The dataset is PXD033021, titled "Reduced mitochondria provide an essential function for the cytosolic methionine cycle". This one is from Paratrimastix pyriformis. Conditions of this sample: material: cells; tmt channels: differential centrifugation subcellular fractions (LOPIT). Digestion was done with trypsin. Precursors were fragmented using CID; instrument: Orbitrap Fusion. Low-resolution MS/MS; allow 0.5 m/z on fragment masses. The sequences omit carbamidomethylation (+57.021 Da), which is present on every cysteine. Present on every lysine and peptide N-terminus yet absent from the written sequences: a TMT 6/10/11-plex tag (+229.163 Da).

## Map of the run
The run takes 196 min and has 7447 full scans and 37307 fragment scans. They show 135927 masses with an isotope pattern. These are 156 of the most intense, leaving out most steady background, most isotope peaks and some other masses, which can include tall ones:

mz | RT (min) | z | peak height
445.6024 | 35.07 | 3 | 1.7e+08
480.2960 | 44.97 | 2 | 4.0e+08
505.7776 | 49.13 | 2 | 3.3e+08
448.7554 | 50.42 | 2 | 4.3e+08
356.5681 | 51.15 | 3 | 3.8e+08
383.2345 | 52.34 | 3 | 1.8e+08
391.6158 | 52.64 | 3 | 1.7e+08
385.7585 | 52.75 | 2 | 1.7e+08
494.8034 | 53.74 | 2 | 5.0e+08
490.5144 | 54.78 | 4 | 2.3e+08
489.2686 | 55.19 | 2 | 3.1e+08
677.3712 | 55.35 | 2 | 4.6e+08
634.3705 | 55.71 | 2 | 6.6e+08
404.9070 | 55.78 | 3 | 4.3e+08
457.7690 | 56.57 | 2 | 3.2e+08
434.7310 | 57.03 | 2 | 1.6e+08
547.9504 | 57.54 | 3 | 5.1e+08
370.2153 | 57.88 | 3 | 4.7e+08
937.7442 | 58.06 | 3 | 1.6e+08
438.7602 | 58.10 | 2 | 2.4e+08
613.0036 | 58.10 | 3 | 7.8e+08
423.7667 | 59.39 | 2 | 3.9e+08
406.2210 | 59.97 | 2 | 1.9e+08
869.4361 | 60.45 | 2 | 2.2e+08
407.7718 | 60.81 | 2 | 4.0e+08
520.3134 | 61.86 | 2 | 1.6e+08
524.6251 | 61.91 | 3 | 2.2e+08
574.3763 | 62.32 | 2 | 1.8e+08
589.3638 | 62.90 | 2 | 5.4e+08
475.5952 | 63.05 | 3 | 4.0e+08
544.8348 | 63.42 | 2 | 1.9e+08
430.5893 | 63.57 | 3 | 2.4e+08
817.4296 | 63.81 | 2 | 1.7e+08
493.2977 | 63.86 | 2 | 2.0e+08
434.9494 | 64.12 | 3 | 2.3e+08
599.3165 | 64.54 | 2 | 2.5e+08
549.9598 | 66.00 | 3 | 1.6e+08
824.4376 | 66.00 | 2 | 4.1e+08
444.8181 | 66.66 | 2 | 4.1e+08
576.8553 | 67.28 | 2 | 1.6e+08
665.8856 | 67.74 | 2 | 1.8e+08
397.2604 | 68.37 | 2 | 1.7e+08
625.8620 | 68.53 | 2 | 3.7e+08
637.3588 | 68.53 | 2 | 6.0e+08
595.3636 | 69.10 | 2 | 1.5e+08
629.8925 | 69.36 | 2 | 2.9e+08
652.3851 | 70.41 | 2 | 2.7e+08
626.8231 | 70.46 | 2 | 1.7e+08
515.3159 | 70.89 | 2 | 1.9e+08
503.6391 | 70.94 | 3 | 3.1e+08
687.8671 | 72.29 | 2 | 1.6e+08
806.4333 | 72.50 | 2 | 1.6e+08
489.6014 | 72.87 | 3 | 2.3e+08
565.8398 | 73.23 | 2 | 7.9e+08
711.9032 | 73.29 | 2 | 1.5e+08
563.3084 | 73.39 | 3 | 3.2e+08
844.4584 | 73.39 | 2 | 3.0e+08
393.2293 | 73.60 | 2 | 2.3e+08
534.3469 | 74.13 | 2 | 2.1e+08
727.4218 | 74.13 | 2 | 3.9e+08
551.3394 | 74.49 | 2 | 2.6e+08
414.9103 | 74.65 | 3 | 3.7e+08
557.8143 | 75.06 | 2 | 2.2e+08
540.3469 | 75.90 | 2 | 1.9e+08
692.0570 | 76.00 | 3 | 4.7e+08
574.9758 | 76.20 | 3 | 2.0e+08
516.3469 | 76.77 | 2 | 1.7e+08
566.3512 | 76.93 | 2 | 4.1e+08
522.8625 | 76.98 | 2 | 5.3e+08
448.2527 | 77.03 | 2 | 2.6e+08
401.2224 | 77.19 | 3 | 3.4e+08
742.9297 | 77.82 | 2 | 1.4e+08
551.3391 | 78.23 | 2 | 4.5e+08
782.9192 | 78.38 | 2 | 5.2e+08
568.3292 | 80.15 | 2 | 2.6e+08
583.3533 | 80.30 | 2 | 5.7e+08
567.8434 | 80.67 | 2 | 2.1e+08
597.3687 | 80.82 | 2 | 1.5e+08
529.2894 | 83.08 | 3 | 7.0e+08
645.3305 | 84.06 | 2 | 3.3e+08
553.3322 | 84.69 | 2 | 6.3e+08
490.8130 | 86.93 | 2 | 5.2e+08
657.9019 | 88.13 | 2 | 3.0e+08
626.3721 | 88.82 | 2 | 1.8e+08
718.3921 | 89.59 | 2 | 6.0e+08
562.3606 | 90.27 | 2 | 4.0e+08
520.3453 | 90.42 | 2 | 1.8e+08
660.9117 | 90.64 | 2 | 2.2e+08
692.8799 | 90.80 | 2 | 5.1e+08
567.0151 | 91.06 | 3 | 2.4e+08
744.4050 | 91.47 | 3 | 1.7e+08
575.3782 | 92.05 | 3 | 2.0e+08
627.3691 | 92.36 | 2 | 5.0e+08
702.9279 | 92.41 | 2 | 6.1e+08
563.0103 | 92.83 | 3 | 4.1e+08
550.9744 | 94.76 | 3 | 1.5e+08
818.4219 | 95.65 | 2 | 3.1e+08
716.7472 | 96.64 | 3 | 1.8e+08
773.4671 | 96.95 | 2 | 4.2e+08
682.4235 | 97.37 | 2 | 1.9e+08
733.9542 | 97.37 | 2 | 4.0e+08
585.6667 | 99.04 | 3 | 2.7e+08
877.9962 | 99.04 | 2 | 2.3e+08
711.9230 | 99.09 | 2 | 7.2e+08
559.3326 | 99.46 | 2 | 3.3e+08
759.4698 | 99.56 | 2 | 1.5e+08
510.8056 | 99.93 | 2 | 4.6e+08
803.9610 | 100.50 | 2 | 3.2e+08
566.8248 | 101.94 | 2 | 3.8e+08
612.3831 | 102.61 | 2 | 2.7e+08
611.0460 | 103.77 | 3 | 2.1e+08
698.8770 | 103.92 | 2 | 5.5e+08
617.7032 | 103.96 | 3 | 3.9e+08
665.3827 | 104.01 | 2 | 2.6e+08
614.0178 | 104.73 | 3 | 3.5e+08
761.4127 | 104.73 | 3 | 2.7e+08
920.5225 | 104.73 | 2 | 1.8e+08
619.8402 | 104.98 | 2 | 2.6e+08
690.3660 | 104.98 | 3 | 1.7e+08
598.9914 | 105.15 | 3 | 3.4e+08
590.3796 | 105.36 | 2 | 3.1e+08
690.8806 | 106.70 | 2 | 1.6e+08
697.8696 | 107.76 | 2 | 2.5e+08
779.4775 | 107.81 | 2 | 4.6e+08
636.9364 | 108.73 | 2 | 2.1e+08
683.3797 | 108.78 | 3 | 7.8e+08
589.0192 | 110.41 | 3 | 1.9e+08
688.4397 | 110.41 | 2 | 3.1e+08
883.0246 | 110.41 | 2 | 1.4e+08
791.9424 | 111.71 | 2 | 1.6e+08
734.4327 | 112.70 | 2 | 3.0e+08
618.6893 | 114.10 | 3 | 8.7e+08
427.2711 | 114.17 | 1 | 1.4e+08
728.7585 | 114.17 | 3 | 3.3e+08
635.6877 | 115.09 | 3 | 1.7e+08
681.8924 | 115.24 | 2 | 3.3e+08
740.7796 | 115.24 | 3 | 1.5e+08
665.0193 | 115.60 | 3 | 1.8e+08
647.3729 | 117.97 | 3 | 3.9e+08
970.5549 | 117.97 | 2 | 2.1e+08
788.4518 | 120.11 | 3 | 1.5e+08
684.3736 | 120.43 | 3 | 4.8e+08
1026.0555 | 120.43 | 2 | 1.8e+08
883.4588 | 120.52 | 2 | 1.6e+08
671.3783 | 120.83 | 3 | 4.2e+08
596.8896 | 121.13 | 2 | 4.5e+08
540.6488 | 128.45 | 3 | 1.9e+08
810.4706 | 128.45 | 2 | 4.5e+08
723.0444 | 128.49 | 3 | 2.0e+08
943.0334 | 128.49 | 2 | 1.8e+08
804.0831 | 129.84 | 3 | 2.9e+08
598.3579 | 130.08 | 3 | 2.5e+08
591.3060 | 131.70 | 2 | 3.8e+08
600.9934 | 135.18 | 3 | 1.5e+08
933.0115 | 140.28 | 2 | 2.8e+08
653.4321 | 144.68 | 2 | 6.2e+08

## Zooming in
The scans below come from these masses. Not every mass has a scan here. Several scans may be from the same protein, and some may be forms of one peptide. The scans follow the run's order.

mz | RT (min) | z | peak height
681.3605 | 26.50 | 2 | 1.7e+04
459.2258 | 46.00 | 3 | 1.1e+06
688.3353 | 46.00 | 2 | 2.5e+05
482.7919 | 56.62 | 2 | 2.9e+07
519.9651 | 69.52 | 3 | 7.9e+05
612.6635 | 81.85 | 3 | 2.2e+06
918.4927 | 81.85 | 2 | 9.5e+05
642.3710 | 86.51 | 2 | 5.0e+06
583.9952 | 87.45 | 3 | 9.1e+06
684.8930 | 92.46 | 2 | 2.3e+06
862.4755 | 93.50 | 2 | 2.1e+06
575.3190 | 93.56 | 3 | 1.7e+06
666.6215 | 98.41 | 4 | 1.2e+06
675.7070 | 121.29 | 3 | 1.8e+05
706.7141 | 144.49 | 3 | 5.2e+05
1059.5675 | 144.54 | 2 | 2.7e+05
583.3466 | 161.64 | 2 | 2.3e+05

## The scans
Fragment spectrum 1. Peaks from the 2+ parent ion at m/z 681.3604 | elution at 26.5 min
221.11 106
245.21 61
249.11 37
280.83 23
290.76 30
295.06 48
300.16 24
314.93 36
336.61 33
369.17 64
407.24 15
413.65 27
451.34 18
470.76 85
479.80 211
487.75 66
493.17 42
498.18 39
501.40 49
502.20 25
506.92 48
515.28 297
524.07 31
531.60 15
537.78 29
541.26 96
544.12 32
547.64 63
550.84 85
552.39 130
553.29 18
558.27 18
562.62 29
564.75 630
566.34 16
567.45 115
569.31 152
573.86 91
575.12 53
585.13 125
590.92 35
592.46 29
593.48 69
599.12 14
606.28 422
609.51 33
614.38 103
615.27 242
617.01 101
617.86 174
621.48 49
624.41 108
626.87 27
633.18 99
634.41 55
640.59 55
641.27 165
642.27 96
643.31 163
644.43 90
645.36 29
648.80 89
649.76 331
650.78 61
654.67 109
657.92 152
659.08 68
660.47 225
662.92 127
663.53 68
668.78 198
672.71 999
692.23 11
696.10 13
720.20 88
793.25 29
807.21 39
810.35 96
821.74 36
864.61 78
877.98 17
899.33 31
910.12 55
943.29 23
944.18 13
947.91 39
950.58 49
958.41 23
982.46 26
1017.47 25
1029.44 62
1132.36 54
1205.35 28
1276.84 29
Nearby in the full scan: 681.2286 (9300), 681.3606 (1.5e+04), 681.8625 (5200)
Candidate: ANHPATHAVTN, almost certain
Source protein: Actin binding protein (PAPYR_5280, A0ABQ8UHQ0)
Assigned peaks:
m/z 479.80: b(7)^2+
m/z 541.26: y(5)
m/z 552.39: b(3)
m/z 553.29: b(3) isotope
m/z 564.75: b(9)^2+
m/z 621.48: a(4)
m/z 624.41: y(6)-18
m/z 649.76: b(4)
m/z 650.78: b(4) isotope
m/z 672.71: prec-18^2+
m/z 810.35: y(8)

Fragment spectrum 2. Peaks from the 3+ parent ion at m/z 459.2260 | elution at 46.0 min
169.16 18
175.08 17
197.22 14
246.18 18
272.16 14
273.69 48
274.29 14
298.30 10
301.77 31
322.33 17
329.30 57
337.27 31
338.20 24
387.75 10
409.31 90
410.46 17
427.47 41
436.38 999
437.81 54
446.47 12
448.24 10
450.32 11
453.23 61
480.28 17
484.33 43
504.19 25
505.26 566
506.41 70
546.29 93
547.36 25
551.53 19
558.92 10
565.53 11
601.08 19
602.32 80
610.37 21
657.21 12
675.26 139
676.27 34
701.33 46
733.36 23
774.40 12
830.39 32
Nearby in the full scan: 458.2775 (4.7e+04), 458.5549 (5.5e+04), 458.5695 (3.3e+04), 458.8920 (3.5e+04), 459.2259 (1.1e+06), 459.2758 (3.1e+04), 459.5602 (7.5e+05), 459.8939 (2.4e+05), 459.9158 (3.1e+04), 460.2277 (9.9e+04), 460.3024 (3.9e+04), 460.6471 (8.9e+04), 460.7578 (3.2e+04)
Candidate: CDPVEHYAR, almost certain
Source protein: CATSPERD/E C-terminal domain-containing protein (PAPYR_2962, A0ABQ8UTP0)
Assigned peaks:
m/z 273.69: y(4)^2+
m/z 409.31: y(3)
m/z 410.46: y(3) isotope
m/z 436.38: y(7)^2+
m/z 484.33: b(6)^2+
m/z 505.26: b(2)
m/z 506.41: b(2) isotope
m/z 546.29: y(4)
m/z 547.36: y(4) isotope
m/z 602.32: b(3)
m/z 675.26: y(5)
m/z 676.27: y(5) isotope
m/z 701.33: b(4)
m/z 774.40: y(6)
m/z 830.39: b(5)

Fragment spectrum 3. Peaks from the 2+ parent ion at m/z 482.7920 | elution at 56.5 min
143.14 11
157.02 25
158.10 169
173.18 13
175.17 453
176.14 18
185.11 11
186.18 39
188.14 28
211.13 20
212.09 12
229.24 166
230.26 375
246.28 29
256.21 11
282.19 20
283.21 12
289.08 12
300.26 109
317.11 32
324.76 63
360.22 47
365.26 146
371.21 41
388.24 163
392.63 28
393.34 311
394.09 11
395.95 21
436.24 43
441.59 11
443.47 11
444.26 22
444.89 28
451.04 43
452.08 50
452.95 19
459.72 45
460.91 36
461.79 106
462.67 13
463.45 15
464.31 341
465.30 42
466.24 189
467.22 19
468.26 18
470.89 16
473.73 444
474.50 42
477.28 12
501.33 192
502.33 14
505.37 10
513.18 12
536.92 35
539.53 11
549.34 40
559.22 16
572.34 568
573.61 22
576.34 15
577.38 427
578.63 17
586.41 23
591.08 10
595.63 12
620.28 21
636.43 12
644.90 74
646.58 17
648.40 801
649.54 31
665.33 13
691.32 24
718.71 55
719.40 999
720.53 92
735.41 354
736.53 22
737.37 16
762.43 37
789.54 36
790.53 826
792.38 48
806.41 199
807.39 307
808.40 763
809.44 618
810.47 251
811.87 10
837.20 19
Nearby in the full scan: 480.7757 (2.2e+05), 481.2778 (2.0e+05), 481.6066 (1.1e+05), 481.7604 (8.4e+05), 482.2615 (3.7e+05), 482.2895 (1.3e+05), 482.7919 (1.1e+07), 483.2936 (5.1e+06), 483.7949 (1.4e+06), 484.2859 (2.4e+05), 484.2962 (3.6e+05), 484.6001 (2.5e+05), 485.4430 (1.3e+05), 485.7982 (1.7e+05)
Candidate: YAIAAAR, highly likely
Source protein: Actin binding protein (PAPYR_5280, A0ABQ8UHQ0)
Assigned peaks:
m/z 158.10: y(1)-17
m/z 175.17: y(1)
m/z 229.24: y(2)-17
m/z 246.28: y(2)
m/z 300.26: y(3)-17
m/z 317.11: y(3)
m/z 365.26: a(1)
m/z 371.21: y(4)-17
m/z 388.24: y(4)
m/z 393.34: b(1)
m/z 436.24: a(2)
m/z 464.31: b(2)
m/z 465.30: b(2) isotope
m/z 473.73: prec-18^2+
m/z 501.33: y(5)
m/z 502.33: y(5) isotope
m/z 549.34: a(3)
m/z 572.34: y(6)
m/z 577.38: b(3)
m/z 648.40: b(4)
m/z 649.54: b(4) isotope
m/z 719.40: b(5)
m/z 720.53: b(5) isotope
m/z 790.53: b(6)

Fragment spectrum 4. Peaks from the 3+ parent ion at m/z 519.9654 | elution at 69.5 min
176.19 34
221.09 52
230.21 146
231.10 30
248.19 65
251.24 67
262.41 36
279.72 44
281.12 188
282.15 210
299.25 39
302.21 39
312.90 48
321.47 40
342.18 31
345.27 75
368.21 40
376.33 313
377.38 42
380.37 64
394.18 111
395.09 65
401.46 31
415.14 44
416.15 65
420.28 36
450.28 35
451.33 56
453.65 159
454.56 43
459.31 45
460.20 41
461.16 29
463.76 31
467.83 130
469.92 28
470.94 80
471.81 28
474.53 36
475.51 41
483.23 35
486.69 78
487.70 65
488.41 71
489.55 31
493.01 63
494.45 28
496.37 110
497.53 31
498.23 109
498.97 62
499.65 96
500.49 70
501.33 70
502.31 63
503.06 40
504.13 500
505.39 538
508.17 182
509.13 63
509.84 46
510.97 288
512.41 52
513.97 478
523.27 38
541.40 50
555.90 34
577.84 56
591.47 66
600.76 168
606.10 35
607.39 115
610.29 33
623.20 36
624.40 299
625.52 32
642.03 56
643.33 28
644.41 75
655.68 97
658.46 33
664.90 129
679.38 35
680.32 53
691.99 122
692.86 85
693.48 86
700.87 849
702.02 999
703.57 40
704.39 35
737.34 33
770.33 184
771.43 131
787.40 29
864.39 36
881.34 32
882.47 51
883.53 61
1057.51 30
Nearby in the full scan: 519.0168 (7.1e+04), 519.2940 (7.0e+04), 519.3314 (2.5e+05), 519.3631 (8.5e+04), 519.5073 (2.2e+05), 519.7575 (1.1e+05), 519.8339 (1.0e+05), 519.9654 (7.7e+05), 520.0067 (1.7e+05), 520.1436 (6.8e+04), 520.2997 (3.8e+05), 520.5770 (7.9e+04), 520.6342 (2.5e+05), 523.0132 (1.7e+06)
Candidate: DRGTQFTFK, almost certain
Source protein: peptidylprolyl isomerase (PAPYR_3706, A0ABQ8UNC5)
Assigned peaks:
m/z 345.27: b(1)
m/z 376.33: y(1)
m/z 377.38: y(1) isotope
m/z 394.18: b(5)^2+
m/z 467.83: b(6)^2+
m/z 505.39: y(2)-18
m/z 513.97: prec-18^3+
m/z 523.27: y(2)
m/z 607.39: y(8)^2+ or y(3)-17
m/z 624.40: y(3)
m/z 625.52: y(3) isotope
m/z 787.40: b(5)
m/z 1057.51: y(7)

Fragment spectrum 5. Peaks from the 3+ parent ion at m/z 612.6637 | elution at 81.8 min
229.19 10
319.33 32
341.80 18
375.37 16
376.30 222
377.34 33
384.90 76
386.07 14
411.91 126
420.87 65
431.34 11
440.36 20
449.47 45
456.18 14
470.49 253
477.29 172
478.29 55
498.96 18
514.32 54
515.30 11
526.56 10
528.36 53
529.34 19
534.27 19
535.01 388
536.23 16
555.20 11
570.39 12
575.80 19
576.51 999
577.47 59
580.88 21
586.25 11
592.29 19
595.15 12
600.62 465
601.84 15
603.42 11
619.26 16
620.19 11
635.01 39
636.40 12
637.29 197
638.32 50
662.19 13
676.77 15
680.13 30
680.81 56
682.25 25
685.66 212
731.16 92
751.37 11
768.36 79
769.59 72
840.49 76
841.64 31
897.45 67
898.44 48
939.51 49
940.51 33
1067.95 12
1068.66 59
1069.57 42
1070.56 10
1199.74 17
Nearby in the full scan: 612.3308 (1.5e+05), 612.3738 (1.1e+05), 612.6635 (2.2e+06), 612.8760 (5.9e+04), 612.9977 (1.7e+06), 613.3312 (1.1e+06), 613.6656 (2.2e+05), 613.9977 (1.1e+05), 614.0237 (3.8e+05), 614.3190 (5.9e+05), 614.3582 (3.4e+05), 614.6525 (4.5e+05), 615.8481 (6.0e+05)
Candidate: VGQPASAVEMCTK, almost certain
Source protein: peptidylprolyl isomerase (PAPYR_3706, A0ABQ8UNC5)
Assigned peaks:
m/z 319.33: y(3)^2+
m/z 376.30: y(1)
m/z 377.34: y(1) isotope
m/z 384.90: y(4)^2+
m/z 411.91: b(7)-18^2+
m/z 420.87: b(7)^2+
m/z 449.47: y(5)^2+
m/z 470.49: b(8)^2+
m/z 477.29: y(2)
m/z 478.29: y(2) isotope
m/z 514.32: b(3)
m/z 515.30: b(3) isotope
m/z 535.01: b(9)^2+
m/z 600.62: b(10)^2+
m/z 637.29: y(3)
m/z 638.32: y(3) isotope
m/z 731.16: b(12)^2+
m/z 768.36: y(4)
m/z 840.49: b(7)
m/z 841.64: b(7) isotope
m/z 897.45: y(5)
m/z 898.44: y(5) isotope
m/z 939.51: b(8)
m/z 940.51: b(8) isotope
m/z 1068.66: b(9)
m/z 1069.57: b(9) isotope

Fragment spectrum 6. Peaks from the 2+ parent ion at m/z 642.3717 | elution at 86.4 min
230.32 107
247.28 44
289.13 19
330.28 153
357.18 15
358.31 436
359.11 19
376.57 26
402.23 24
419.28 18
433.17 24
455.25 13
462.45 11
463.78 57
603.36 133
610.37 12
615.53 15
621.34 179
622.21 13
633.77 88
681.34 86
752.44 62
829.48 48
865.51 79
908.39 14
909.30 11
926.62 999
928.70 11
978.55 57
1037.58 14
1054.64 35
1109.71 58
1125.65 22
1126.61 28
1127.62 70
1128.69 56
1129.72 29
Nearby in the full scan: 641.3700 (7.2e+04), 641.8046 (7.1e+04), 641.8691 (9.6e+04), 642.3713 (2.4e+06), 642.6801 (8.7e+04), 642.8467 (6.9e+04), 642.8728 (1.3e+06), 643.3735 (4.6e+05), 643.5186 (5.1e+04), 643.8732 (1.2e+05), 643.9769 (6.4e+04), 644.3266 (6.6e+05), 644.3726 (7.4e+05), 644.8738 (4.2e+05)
Candidate: QPPEAILMR, almost certain
Source protein: Actin binding protein (PAPYR_5280, A0ABQ8UHQ0)
Assigned peaks:
m/z 330.28: a(1)
m/z 358.31: b(1)
m/z 402.23: y(3)-17
m/z 419.28: y(3)
m/z 455.25: b(2)
m/z 463.78: y(8)^2+
m/z 603.36: y(5)
m/z 681.34: b(4)
m/z 752.44: b(5)
m/z 829.48: y(7)
m/z 865.51: b(6)
m/z 926.62: y(8)
m/z 978.55: b(7)
m/z 1109.71: b(8)

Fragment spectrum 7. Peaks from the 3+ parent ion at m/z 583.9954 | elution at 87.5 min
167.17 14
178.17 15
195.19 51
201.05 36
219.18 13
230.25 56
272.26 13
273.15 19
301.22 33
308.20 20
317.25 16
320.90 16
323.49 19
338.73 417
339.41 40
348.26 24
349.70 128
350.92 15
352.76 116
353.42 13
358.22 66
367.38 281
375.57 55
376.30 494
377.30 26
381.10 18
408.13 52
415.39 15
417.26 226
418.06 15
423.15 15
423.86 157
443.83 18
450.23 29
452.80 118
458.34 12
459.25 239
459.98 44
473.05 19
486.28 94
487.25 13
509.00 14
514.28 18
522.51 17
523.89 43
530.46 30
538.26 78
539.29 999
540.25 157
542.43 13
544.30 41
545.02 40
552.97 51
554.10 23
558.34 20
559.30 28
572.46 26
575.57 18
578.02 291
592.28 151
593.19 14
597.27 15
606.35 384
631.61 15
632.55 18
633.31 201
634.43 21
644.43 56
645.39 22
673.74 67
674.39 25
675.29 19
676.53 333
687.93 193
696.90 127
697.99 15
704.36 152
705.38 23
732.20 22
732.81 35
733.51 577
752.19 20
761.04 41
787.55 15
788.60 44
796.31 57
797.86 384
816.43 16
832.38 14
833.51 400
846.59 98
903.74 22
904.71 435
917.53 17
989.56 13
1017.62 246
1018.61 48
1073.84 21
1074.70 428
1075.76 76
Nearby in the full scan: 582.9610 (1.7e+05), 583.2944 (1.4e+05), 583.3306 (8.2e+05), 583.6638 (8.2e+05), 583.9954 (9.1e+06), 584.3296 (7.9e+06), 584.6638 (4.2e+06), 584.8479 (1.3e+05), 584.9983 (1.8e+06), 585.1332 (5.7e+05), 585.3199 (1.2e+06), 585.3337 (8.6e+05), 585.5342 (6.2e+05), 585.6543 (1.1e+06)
Candidate: QGAFAEALGHYK, almost certain
Source protein: peptidylprolyl isomerase (PAPYR_3706, A0ABQ8UNC5)
Assigned peaks:
m/z 338.73: y(3)^2+
m/z 349.70: y(7)^3+
m/z 352.76: b(5)^2+
m/z 367.38: y(4)^2+ or y(8)-18^3+
m/z 376.30: y(1)
m/z 377.30: y(1) isotope
m/z 417.26: b(6)^2+
m/z 423.86: y(5)^2+
m/z 452.80: b(7)^2+
m/z 459.25: y(6)^2+ or y(11)-18^3+
m/z 486.28: b(3)
m/z 487.25: b(3) isotope
m/z 523.89: y(7)^2+
m/z 539.29: y(2)
m/z 540.25: y(2) isotope
m/z 559.30: y(8)^2+
m/z 578.02: prec-18^3+
m/z 606.35: b(10)^2+
m/z 633.31: b(4) or y(9)^2+
m/z 676.53: y(3)
m/z 687.93: b(11)^2+ or y(11)-18^2+
m/z 696.90: y(11)^2+
m/z 704.36: b(5)
m/z 705.38: b(5) isotope
m/z 733.51: y(4)
m/z 833.51: b(6)
m/z 846.59: y(5)
m/z 904.71: b(7)
m/z 1017.62: b(8)
m/z 1018.61: b(8) isotope
m/z 1074.70: b(9)
m/z 1075.76: b(9) isotope

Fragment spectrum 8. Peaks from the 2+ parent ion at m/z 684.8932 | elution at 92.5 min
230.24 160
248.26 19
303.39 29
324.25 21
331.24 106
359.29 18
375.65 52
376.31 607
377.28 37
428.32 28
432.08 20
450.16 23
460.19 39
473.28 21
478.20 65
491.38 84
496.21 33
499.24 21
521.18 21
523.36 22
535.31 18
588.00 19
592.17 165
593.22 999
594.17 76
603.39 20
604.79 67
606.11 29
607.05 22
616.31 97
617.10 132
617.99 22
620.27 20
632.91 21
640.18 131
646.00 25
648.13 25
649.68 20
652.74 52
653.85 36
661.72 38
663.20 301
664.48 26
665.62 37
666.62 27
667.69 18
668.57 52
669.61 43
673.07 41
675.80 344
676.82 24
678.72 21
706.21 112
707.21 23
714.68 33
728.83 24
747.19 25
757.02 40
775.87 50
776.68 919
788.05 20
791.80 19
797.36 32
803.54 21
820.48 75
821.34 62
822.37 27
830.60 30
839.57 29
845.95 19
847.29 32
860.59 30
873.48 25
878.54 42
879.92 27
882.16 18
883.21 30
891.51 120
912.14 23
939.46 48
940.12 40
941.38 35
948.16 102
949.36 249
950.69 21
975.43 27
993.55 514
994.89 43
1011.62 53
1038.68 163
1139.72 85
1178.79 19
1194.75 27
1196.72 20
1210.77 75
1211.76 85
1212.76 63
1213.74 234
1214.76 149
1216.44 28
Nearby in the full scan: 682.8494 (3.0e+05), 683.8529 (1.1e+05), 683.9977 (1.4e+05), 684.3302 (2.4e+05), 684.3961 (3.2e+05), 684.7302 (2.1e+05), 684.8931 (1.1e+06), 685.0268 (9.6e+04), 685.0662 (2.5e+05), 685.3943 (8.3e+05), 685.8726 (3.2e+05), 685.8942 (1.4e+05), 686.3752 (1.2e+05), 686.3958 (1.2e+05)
Candidate: TFDLATDK, almost certain
Source protein: EKC/KEOPS complex subunit PCC1/LAGE3 (PAPYR_89, A0ABQ8UUU7)
Assigned peaks:
m/z 303.39: a(1)
m/z 331.24: b(1)
m/z 376.31: y(1)
m/z 377.28: y(1) isotope
m/z 473.28: y(2)-18
m/z 478.20: b(2)
m/z 491.38: y(2)
m/z 592.17: y(3)
m/z 593.22: b(3)
m/z 594.17: b(3) isotope
m/z 663.20: y(4)
m/z 675.80: prec-18^2+
m/z 706.21: b(4)
m/z 707.21: b(4) isotope
m/z 776.68: y(5)
m/z 860.59: b(6)-18
m/z 873.48: y(6)-18
m/z 878.54: b(6)
m/z 891.51: y(6)
m/z 975.43: b(7)-18
m/z 993.55: b(7)
m/z 1038.68: y(7)

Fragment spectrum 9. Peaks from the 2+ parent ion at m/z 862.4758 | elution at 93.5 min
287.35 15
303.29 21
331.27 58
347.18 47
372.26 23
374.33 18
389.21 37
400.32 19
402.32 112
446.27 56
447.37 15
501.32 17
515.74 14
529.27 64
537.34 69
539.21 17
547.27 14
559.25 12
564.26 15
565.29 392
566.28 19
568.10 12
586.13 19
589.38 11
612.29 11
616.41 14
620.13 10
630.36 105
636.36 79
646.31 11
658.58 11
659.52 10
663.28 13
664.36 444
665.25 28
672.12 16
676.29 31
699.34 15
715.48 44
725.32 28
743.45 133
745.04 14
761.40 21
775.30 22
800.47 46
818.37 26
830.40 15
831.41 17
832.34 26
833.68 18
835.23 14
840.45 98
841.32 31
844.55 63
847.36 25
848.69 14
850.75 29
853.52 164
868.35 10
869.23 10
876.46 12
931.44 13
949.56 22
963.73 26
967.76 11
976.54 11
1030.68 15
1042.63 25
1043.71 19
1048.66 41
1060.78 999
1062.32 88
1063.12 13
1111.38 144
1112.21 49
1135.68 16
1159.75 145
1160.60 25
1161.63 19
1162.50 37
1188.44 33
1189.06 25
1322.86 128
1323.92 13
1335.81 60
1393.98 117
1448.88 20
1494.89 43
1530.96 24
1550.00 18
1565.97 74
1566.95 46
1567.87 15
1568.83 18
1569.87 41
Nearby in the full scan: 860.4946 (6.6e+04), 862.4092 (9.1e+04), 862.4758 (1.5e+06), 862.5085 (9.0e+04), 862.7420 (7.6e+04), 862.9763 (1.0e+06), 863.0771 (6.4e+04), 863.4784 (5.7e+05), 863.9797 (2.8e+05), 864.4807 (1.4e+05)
Candidate: TAYVPSTVSAEITR, almost certain
Source protein: CATSPERD/E C-terminal domain-containing protein (PAPYR_2962, A0ABQ8UTP0)
Assigned peaks:
m/z 303.29: a(1)
m/z 331.27: b(1)
m/z 372.26: y(3)-17
m/z 389.21: y(3)
m/z 402.32: b(2)
m/z 537.34: a(3)
m/z 565.29: b(3)
m/z 566.28: b(3) isotope
m/z 636.36: a(4)
m/z 664.36: b(4)
m/z 665.25: b(4) isotope
m/z 676.29: y(6)
m/z 743.45: b(5)-18
m/z 761.40: b(5)
m/z 853.52: prec-18^2+
m/z 949.56: b(7)
m/z 963.73: y(9)
m/z 1042.63: y(10)-18
m/z 1048.66: b(8)
m/z 1060.78: y(10)
m/z 1159.75: y(11)
m/z 1160.60: y(11) isotope
m/z 1322.86: y(12)
m/z 1323.92: y(12) isotope
m/z 1335.81: b(11)
m/z 1393.98: y(13)

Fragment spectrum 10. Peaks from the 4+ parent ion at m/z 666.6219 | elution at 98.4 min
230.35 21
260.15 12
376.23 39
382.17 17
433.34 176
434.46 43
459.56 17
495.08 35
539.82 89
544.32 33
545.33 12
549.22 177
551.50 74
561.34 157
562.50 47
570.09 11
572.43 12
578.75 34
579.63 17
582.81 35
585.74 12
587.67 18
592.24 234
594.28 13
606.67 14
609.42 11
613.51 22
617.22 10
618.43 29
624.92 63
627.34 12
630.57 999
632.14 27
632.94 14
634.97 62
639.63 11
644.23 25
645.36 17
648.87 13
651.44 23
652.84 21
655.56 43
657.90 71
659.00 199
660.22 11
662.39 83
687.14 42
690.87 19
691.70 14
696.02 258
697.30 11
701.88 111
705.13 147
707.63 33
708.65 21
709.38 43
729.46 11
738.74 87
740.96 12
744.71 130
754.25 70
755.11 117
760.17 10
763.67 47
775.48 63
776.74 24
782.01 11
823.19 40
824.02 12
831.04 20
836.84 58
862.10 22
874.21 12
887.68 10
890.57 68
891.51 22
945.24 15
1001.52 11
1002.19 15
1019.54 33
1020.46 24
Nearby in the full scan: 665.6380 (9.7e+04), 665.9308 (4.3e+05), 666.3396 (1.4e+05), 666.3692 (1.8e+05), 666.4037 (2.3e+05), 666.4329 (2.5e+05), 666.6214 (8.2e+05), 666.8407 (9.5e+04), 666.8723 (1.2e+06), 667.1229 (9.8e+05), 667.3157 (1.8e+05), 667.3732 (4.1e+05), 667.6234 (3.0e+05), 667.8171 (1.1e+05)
Candidate: KIGCAIFCVHEDITQGK, almost certain
Source protein: Actin binding protein (PAPYR_5280, A0ABQ8UHQ0)
Assigned peaks:
m/z 376.23: y(1)
m/z 433.34: y(2)
m/z 434.46: y(2) isotope
m/z 544.32: y(3)-17
m/z 545.33: y(3)-17 isotope
m/z 549.22: b(10)^3+
m/z 561.34: y(3)
m/z 562.50: y(3) isotope
m/z 578.75: y(8)^2+
m/z 592.24: b(11)^3+
m/z 630.57: b(12)^3+
m/z 662.39: y(4)
m/z 696.02: b(8)-18^2+ or b(14)-18^3+
m/z 701.88: b(14)^3+
m/z 705.13: b(8)^2+
m/z 744.71: b(15)^3+
m/z 775.48: y(5)
m/z 823.19: b(10)^2+
m/z 890.57: y(6)
m/z 891.51: y(6) isotope
m/z 1019.54: y(7)
m/z 1020.46: y(7) isotope

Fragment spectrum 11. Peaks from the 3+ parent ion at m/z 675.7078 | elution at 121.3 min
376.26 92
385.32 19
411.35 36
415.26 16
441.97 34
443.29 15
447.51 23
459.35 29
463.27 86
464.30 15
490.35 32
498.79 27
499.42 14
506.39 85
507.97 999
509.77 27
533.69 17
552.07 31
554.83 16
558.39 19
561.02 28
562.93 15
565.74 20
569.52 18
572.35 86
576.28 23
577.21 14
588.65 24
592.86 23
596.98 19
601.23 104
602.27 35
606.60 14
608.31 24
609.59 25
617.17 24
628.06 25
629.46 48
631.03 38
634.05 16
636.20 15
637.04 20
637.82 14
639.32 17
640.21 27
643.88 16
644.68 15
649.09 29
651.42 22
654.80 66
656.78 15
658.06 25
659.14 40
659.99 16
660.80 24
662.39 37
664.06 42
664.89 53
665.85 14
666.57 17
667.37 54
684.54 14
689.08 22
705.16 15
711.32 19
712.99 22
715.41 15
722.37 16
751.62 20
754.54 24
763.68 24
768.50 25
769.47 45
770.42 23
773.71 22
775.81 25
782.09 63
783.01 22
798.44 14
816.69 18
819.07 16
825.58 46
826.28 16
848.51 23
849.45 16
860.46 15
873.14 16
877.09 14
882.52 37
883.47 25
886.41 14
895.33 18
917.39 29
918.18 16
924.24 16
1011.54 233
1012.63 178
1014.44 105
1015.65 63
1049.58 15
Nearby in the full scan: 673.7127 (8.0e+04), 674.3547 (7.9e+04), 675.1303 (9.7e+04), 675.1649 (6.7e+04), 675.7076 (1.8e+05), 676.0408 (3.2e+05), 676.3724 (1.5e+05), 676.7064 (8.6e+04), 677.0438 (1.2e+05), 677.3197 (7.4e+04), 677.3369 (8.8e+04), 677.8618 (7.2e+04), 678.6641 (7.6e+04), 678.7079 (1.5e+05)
Candidate: NAWPALEPPEDLSK, almost certain
Source protein: Actin binding protein (PAPYR_5280, A0ABQ8UHQ0)
Assigned peaks:
m/z 376.26: y(1)
m/z 463.27: y(2)
m/z 464.30: y(2) isotope
m/z 506.39: b(7)^2+
m/z 507.97: y(7)^2+
m/z 572.35: y(8)^2+
m/z 601.23: b(3)
m/z 602.27: b(3) isotope
m/z 712.99: y(11)^2+
m/z 769.47: b(5)
m/z 770.42: b(5) isotope
m/z 882.52: b(6)
m/z 883.47: b(6) isotope
m/z 1011.54: b(7)
m/z 1012.63: b(7) isotope
m/z 1014.44: y(7)

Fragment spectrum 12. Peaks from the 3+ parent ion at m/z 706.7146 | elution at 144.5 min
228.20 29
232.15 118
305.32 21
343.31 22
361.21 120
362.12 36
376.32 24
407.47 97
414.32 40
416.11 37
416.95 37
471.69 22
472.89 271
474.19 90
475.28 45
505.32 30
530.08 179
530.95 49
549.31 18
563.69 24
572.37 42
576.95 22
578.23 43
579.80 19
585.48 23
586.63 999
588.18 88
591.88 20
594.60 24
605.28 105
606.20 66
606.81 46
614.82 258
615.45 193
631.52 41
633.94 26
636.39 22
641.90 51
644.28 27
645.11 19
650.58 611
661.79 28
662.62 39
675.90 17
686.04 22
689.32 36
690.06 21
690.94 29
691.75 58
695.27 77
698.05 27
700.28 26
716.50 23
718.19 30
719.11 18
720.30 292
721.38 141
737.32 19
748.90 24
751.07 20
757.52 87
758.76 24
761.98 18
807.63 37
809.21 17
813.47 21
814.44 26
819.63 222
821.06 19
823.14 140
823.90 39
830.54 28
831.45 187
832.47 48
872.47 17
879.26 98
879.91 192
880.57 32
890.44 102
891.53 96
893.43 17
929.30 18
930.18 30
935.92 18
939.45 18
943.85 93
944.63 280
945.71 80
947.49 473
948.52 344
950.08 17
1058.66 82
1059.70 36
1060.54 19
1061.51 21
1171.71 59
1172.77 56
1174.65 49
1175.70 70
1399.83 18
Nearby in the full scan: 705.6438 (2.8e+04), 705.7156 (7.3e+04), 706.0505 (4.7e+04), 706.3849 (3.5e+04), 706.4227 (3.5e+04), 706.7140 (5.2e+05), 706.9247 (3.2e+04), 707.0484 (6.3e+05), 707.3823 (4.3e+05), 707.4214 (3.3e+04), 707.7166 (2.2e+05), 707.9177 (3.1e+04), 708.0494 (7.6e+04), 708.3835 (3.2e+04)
Candidate: AIGCSLINIGAVDMIEGR, almost certain
Source protein: Actin binding protein (PAPYR_5280, A0ABQ8UHQ0)
Assigned peaks:
m/z 232.15: y(2)
m/z 361.21: y(3)
m/z 362.12: y(3) isotope
m/z 414.32: b(2)
m/z 472.89: b(7)^2+
m/z 474.19: y(4) or y(9)^2+
m/z 586.63: b(9)^2+
m/z 588.18: y(11)^2+ or y(5)-17
m/z 605.28: y(5)
m/z 614.82: b(10)^2+
m/z 644.28: y(12)^2+
m/z 650.58: b(11)^2+
m/z 690.94: b(12)-18^2+
m/z 720.30: y(6)
m/z 721.38: y(6) isotope
m/z 757.52: b(13)^2+
m/z 813.47: b(6)-18
m/z 823.14: b(14)^2+
m/z 831.45: b(6)
m/z 832.47: b(6) isotope
m/z 879.91: b(15)^2+
m/z 890.44: y(8)
m/z 943.85: b(16)^2+
m/z 944.63: b(7)
m/z 945.71: b(7) isotope
m/z 947.49: y(9)
m/z 948.52: y(9) isotope
m/z 1058.66: b(8)
m/z 1059.70: b(8) isotope
m/z 1060.54: y(10)
m/z 1171.71: b(9)
m/z 1174.65: y(11)

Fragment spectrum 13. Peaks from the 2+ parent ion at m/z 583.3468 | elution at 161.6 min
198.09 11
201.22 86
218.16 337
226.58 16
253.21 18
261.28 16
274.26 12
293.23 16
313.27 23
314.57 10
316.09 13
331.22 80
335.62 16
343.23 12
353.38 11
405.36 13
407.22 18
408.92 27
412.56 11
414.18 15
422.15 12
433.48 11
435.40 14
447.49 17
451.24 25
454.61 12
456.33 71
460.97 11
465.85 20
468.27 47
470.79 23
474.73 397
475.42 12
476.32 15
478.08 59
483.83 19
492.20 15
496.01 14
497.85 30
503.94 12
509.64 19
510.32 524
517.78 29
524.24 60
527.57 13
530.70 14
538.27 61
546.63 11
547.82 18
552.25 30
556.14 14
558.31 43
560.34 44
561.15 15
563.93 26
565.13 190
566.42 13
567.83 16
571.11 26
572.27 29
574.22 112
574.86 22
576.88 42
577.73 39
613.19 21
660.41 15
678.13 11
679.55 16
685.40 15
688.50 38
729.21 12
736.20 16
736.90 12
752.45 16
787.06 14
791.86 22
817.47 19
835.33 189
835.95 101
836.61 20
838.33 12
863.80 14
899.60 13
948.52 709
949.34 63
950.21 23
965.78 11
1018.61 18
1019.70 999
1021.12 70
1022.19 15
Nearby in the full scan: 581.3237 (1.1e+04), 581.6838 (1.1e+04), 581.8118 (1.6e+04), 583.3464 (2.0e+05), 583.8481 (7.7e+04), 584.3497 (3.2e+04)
Candidate: LIMTFIAQ, almost certain
Source protein: Actin binding protein (PAPYR_5280, A0ABQ8UHQ0)
Assigned peaks:
m/z 201.22: y(2)-17
m/z 218.16: y(2)
m/z 313.27: y(3)-18
m/z 331.22: y(3)
m/z 456.33: b(2)
m/z 574.22: prec-18^2+
m/z 688.50: b(4)
m/z 835.33: b(5)
m/z 948.52: b(6)
m/z 949.34: b(6) isotope
m/z 1019.70: b(7)

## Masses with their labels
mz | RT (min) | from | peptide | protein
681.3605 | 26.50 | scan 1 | ANHPATHAVTN | Actin binding protein (A0ABQ8UHQ0)
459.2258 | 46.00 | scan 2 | CDPVEHYAR | CATSPERD/E C-terminal domain-containing protein (A0ABQ8UTP0)
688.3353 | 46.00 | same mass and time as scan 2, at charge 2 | CDPVEHYAR | CATSPERD/E C-terminal domain-containing protein (A0ABQ8UTP0)
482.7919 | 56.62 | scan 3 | YAIAAAR | Actin binding protein (A0ABQ8UHQ0)
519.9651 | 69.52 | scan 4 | DRGTQFTFK | peptidylprolyl isomerase (A0ABQ8UNC5)
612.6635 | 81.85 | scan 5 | VGQPASAVEMCTK | peptidylprolyl isomerase (A0ABQ8UNC5)
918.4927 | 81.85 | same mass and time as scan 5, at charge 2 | VGQPASAVEMCTK | peptidylprolyl isomerase (A0ABQ8UNC5)
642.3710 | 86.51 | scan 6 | QPPEAILMR | Actin binding protein (A0ABQ8UHQ0)
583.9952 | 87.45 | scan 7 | QGAFAEALGHYK | peptidylprolyl isomerase (A0ABQ8UNC5)
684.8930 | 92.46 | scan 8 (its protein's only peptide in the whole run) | TFDLATDK | EKC/KEOPS complex subunit PCC1/LAGE3 (A0ABQ8UUU7) (rests on one peptide)
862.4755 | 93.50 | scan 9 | TAYVPSTVSAEITR | CATSPERD/E C-terminal domain-containing protein (A0ABQ8UTP0)
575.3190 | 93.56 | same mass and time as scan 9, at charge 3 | TAYVPSTVSAEITR | CATSPERD/E C-terminal domain-containing protein (A0ABQ8UTP0)
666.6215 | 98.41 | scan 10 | KIGCAIFCVHEDITQGK | Actin binding protein (A0ABQ8UHQ0)
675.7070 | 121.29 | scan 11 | NAWPALEPPEDLSK | Actin binding protein (A0ABQ8UHQ0)
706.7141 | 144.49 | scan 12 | AIGCSLINIGAVDMIEGR | Actin binding protein (A0ABQ8UHQ0)
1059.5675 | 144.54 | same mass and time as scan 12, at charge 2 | AIGCSLINIGAVDMIEGR | Actin binding protein (A0ABQ8UHQ0)
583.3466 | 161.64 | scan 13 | LIMTFIAQ | Actin binding protein (A0ABQ8UHQ0)

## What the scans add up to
- Scans 1, 3, 6, 10, 11, 12 and 13: 7 peptides of Actin binding protein (PAPYR_5280, A0ABQ8UHQ0). These scans cover residues 110-127, 171-179, 188-198, 273-286, 491-514 and 517-524 of its 532 residues.
- Scans 2 and 9: 2 peptides of CATSPERD/E C-terminal domain-containing protein (PAPYR_2962, A0ABQ8UTP0). These scans cover residues 75-88 and 738-746 of its 1063 residues.
- Scans 4, 5 and 7: 3 peptides of peptidylprolyl isomerase (PAPYR_3706, A0ABQ8UNC5). These scans cover residues 60-68, 151-162 and 189-201 of its 385 residues.